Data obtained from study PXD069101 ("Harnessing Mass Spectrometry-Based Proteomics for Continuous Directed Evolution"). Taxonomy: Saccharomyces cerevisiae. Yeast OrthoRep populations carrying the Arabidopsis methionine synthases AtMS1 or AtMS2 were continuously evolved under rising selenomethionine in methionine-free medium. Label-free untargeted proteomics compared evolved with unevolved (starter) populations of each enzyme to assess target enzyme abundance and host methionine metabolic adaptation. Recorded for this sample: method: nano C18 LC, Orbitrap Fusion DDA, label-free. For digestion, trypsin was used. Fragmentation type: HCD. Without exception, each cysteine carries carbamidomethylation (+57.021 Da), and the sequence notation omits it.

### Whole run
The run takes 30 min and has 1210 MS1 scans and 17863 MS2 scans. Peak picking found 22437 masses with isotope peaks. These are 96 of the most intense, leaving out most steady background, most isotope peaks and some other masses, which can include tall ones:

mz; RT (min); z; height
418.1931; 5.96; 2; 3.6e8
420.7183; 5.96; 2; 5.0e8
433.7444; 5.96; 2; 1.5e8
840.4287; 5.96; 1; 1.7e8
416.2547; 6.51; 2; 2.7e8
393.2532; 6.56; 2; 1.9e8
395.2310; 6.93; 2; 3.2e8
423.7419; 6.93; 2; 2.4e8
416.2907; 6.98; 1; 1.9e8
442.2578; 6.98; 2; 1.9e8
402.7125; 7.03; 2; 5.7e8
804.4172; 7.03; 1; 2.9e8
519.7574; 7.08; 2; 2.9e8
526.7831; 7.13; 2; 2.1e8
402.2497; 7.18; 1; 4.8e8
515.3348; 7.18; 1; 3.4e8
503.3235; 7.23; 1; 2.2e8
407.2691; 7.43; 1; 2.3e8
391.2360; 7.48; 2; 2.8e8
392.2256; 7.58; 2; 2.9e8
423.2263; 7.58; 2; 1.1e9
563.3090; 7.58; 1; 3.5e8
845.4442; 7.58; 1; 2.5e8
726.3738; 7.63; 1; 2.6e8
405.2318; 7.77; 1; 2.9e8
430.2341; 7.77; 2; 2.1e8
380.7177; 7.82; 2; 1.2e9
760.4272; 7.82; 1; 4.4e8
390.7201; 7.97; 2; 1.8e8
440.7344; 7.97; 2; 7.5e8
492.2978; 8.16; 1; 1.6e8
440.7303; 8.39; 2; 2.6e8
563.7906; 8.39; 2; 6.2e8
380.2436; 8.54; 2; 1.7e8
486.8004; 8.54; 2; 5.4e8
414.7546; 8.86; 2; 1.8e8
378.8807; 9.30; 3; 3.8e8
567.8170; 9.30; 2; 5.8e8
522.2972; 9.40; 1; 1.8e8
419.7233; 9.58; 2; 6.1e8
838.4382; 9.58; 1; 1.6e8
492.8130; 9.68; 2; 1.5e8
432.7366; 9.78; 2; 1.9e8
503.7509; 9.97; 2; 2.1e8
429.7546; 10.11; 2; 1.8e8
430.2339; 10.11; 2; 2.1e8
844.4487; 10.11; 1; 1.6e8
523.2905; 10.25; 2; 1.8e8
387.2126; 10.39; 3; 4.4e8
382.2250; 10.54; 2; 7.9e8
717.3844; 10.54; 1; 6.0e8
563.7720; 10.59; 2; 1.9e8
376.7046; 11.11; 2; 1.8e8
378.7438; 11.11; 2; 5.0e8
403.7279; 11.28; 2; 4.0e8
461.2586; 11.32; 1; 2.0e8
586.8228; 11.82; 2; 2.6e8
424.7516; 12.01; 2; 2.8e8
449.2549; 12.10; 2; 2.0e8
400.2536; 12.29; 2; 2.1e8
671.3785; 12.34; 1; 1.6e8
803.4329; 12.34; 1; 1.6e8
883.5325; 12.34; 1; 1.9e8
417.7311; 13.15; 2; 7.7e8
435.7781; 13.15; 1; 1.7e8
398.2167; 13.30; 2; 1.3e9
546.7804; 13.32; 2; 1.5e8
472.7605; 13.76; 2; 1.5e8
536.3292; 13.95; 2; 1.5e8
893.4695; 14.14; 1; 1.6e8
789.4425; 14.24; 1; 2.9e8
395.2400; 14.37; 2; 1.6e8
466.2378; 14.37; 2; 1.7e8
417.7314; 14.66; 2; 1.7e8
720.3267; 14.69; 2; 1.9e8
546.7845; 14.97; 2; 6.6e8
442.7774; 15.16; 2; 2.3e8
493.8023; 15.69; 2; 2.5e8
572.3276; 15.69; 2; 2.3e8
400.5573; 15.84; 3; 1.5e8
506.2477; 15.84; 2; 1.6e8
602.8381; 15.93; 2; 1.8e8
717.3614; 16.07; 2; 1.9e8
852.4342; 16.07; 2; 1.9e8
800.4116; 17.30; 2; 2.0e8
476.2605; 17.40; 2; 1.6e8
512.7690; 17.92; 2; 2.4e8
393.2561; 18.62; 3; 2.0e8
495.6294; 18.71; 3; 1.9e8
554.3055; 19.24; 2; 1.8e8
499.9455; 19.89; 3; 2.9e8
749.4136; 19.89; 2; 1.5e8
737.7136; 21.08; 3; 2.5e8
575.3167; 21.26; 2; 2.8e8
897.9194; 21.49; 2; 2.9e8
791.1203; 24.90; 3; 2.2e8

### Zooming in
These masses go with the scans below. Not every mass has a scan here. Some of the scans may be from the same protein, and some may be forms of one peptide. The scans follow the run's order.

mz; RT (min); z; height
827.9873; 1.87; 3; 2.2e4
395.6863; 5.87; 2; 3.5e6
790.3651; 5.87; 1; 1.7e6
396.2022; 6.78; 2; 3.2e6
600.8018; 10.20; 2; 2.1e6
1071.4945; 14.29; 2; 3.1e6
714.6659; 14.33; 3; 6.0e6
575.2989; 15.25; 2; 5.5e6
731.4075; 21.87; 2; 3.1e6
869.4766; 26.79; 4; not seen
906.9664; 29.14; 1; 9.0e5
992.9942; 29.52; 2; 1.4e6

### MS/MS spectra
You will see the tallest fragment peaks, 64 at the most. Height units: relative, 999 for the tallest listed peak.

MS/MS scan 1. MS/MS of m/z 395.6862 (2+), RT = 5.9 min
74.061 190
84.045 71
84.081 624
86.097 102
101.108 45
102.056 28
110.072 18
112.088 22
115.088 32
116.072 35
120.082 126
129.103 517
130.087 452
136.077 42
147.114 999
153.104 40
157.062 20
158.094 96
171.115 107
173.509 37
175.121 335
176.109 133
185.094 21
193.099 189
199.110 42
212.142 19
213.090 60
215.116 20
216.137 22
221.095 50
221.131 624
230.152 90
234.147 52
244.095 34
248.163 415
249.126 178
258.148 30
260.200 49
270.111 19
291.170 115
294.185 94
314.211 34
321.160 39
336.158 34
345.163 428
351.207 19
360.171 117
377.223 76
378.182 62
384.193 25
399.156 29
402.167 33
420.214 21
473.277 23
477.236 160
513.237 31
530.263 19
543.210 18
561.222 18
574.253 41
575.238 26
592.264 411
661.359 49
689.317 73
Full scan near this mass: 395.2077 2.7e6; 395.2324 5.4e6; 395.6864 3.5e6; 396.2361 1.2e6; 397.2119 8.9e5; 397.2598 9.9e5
What each peak is: {"a1": 74.061, "E-H2O immonium": 84.045, "K-NH3 immonium": 84.081, "K immonium": 101.108, "E immonium": 102.056, "y1-H2O": 129.103, "y1-NH3": 130.087, "y1": 147.114, "a2": 171.115, "b2": 199.110, "y2-H2O": 216.137, "y2": 234.147, "int. GEG": 244.095, "int. PN[Deamidated]G": 270.111, "y3": 291.170, "y7-H2O^2": 336.158, "y7^2": 345.163, "int. PN[Deamidated]GE": 399.156, "y4": 420.214, "y5": 477.236, "int. PN[Deamidated]GEGS": 543.210, "y6-H2O": 574.253, "y6-NH3": 575.238, "y6": 592.264, "y7": 689.317}
Best match: TPN[Deamidated]GEGSK
Estimated confidence: 99%

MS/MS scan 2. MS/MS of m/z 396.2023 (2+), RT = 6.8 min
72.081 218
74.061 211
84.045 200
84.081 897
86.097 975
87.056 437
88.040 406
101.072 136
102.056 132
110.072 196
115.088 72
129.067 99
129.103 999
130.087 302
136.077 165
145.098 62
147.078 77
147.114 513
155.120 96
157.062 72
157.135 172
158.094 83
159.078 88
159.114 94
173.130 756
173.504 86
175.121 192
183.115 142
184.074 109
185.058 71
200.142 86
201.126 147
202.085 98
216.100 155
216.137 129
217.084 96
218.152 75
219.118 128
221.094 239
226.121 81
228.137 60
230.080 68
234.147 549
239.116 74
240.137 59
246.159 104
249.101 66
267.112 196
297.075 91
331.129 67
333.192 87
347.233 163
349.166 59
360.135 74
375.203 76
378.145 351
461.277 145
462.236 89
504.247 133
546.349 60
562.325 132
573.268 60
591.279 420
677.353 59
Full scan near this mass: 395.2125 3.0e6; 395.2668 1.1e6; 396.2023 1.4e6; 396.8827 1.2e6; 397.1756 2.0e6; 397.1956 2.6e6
What each peak is: {"T immonium": 74.061, "K-NH3 immonium": 84.081, "L/I immonium": 86.097, "a1": 87.056, "D immonium": 88.040, "y1-H2O": 129.103, "y1-NH3": 130.087, "y1": 147.114, "a2": 202.085, "y2-H2O": 216.137, "b2": 230.080, "y2": 234.147, "b3": 331.129, "y3": 347.233, "y4": 461.277, "y5": 562.325, "y6": 677.353}
Best match: NDTNLSK
Estimated confidence: 99%

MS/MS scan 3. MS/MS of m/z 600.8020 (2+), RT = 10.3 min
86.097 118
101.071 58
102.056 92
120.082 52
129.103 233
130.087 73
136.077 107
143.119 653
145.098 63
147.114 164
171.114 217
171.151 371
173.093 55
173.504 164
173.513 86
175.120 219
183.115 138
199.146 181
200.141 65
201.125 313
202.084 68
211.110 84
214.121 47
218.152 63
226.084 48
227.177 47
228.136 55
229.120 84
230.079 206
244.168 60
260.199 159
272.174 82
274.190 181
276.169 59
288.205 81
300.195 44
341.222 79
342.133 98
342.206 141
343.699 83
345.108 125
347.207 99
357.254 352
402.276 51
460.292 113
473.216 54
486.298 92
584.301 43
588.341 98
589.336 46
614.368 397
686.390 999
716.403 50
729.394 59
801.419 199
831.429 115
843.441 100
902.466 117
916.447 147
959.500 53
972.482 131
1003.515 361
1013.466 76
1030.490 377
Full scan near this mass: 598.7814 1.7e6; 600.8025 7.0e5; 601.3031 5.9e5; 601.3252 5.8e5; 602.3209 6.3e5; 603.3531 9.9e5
What each peak is: {"L/I immonium": 86.097, "E immonium": 102.056, "a2": 143.119, "b2": 171.114, "y1": 175.120, "y2": 276.169, "int. DPE": 342.133, "y6^2": 343.699, "int. NDD": 345.108, "y3": 347.207, "y4": 460.292, "y5": 589.336, "y6": 686.390, "y7": 801.419, "y8": 916.447, "y9-NH3": 1013.466, "y9": 1030.490}
Best match: AVNDDPELATR
Estimated confidence: 99%

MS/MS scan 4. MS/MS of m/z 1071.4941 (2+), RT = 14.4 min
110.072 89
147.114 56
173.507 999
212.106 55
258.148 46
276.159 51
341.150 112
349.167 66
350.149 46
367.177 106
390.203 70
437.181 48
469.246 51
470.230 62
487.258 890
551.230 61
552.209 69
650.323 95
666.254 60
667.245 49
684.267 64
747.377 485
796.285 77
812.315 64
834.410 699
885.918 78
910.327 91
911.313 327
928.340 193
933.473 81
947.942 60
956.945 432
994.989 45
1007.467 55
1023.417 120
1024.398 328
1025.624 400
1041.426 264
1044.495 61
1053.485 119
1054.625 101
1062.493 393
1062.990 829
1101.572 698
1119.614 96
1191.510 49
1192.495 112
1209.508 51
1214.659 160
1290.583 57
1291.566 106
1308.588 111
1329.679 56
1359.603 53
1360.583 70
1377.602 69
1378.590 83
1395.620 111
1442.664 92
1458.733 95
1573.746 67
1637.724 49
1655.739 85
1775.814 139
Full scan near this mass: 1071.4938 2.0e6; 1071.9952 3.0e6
What each peak is: {"H immonium": 110.072, "y1": 147.114, "b2-H2O": 212.106, "y2-H2O": 258.148, "y2": 276.159, "int. PNE": 341.150, "b3-H2O": 349.167, "b3-NH3": 350.149, "b3": 367.177, "y3": 390.203, "b4-NH3": 437.181, "y4-H2O": 469.246, "y4-NH3": 470.230, "y4": 487.258, "b5-H2O": 551.230, "b5-NH3": 552.209, "y5": 650.323, "b6-H2O": 666.254, "b6-NH3": 667.245, "b6": 684.267, "y6": 747.377, "b7-NH3": 796.285, "y7": 834.410, "b8-H2O": 910.327, "b8-NH3": 911.313, "b8": 928.340, "y8": 933.473, "y17-H2O^2": 947.942, "y17^2": 956.945, "y18^2": 1007.467, "b9-H2O": 1023.417, "b9-NH3": 1024.398, "b9": 1041.426, "parent-H2O^2": 1062.493, "parent-NH3^2": 1062.990, "y10": 1101.572, "b11-H2O": 1191.510, "b11-NH3": 1192.495, "b11": 1209.508, "y11": 1214.659, "b12-H2O": 1290.583, "b12-NH3": 1291.566, "b12": 1308.588, "y12": 1329.679, "b13-H2O": 1377.602, "b13-NH3": 1378.590, "b13": 1395.620, "y13": 1458.733, "y14": 1573.746, "b15-H2O": 1637.724, "b15": 1655.739, "y16": 1775.814}
Best match: QTHSDDEDLPAVSPYPNEK
Estimated confidence: 99%

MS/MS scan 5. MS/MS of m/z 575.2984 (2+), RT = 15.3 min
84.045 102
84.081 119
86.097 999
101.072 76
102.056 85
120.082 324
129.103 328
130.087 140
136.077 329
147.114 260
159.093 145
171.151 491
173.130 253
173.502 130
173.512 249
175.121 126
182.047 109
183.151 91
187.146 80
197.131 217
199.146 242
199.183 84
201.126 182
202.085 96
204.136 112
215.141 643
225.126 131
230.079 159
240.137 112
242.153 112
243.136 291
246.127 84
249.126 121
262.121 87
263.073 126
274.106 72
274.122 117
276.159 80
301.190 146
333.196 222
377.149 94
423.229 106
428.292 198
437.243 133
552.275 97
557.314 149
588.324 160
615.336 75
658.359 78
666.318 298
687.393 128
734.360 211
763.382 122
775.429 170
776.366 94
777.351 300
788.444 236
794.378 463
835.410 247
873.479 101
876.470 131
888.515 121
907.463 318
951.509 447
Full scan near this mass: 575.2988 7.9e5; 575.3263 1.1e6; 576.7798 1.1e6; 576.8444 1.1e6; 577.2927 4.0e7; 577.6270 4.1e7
What each peak is: {"E-H2O immonium": 84.045, "K-NH3 immonium": 84.081, "L/I immonium": 86.097, "Q immonium": 101.072, "a1": 102.056, "F immonium": 120.082, "y1-H2O": 129.103, "y1-NH3": 130.087, "y1": 147.114, "a2": 215.141, "b2-H2O": 225.126, "b2": 243.136, "y2": 276.159, "y3": 423.229, "y4": 552.275, "y5": 666.318, "y6-H2O": 776.366, "y6-NH3": 777.351, "y6": 794.378, "y7": 907.463}
Best match: ELIQNEFEK
Estimated confidence: 99%

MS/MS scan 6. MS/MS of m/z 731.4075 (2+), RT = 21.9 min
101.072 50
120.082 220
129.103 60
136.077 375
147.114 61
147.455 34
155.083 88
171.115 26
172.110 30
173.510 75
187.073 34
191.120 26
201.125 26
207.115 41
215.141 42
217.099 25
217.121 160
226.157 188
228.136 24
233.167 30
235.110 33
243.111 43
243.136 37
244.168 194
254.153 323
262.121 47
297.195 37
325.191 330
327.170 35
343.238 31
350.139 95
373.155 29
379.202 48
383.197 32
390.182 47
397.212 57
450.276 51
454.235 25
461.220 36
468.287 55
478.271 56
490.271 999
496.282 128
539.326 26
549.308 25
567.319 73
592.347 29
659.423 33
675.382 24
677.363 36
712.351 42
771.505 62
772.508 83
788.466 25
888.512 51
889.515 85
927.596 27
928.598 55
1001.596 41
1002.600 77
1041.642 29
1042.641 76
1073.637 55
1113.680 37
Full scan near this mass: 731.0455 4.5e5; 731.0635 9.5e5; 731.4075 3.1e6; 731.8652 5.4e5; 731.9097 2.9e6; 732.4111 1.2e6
What each peak is: {"Q immonium": 101.072, "F immonium": 120.082, "y1-H2O": 129.103, "y1": 147.114, "b2": 262.121, "b3-NH3": 373.155, "b3": 390.182, "b4": 461.220, "y8": 888.512, "y9": 1001.596}
Best match: FNQALTLDVDVVK
Estimated confidence: 85%

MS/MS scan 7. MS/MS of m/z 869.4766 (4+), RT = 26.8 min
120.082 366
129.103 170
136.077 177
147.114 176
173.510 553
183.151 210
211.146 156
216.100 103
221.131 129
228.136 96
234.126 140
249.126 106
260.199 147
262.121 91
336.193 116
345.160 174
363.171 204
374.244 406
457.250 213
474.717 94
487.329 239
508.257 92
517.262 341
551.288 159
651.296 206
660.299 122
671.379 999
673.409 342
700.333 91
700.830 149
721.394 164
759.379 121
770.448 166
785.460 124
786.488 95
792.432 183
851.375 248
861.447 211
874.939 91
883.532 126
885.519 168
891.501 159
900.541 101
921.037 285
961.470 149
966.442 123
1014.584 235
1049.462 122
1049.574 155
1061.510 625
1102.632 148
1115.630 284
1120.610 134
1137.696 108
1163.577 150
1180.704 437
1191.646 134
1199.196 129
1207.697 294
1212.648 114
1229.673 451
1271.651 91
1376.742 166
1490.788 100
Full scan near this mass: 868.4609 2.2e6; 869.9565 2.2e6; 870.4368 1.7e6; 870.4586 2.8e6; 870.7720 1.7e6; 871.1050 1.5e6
What each peak is: {"F immonium": 120.082, "y1-H2O": 129.103, "Y immonium": 136.077, "y1": 147.114, "y5-H2O^2": 228.136, "y7^2": 336.193, "b9^2": 474.717, "y7": 671.379, "b14-H2O^2": 759.379, "y8": 770.448, "y15^2": 785.460, "b8": 851.375, "y9": 883.532, "y17^2": 885.519, "y18^2": 921.037, "b10": 1061.510, "y21^2": 1102.632, "y12": 1180.704, "y23-NH3^2": 1199.196, "y23^2": 1207.697, "b12": 1271.651}
Best match: ADTTNPHNPIPIYTVATVFNKPTVLVPTTAGPK
Estimated confidence: 90%

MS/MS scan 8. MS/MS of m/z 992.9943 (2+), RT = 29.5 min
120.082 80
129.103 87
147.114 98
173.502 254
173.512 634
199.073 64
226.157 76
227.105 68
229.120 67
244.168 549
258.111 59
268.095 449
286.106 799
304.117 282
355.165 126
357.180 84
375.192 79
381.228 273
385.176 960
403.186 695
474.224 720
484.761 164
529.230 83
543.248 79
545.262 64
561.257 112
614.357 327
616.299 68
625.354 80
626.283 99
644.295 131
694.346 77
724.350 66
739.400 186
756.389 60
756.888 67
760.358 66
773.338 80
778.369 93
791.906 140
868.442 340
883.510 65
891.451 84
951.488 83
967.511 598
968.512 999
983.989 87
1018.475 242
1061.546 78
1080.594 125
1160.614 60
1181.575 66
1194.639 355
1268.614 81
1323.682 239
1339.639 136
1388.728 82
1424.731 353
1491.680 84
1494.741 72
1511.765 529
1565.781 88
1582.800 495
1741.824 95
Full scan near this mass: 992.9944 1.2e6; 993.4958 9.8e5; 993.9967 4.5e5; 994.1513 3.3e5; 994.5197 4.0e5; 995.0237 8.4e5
What each peak is: {"y1-H2O": 129.103, "y1": 147.114, "b2-H2O": 199.073, "y2-H2O": 226.157, "int. VE": 229.120, "y2": 244.168, "b3-H2O": 286.106, "b3": 304.117, "int. ENI": 357.180, "a4": 375.192, "y3": 381.228, "b4-H2O": 385.176, "b4": 403.186, "b5": 474.224, "b6-H2O": 543.248, "b6": 561.257, "y5": 625.354, "b7-H2O": 644.295, "y6": 739.400, "y13^2": 756.389, "y13^2+i": 756.888, "b8-H2O": 773.338, "y14^2": 791.906, "y7": 868.442, "y8": 967.511, "parent-H2O^2": 983.989, "b10": 1018.475, "y9": 1080.594, "y10": 1194.639, "y11": 1323.682, "y12": 1424.731, "b14": 1491.680, "y13-NH3": 1494.741, "y13": 1511.765, "y14-NH3": 1565.781, "y14": 1582.800, "b16": 1741.824}
Best match: [Acetyl]-SSSVASTENIVENMLHPK
Estimated confidence: 99%

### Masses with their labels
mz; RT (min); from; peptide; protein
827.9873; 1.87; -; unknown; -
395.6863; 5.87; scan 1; TPN[Deamidated]GEGSK; RPS20
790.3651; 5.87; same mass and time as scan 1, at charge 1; TPN[Deamidated]GEGSK; RPS20
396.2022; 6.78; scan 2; NDTNLSK; ARO1
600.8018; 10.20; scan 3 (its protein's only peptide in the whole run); AVNDDPELATR; PDR12 (rests on one peptide)
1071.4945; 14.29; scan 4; QTHSDDEDLPAVSPYPNEK; LYS1
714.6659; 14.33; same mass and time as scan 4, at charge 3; QTHSDDEDLPAVSPYPNEK; LYS1
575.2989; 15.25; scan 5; ELIQNEFEK; CDC10
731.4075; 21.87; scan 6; FNQALTLDVDVVK; ARO1
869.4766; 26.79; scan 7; ADTTNPHNPIPIYTVATVFNKPTVLVPTTAGPK; LYS1
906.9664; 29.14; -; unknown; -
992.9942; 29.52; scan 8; [Acetyl]-SSSVASTENIVENMLHPK; ARA1

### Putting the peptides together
- Scans 2 and 6: 2 peptides of Pentafunctional AROM polypeptide (ARO1, P08566). These scans cover residues 42-48 and 1215-1227 of its 1588 residues.
- Scans 4 and 7: 2 peptides of Saccharopine dehydrogenase [NAD(+), L-lysine-forming] (LYS1, P38998). These scans cover residues 155-173 and 280-312 of its 373 residues.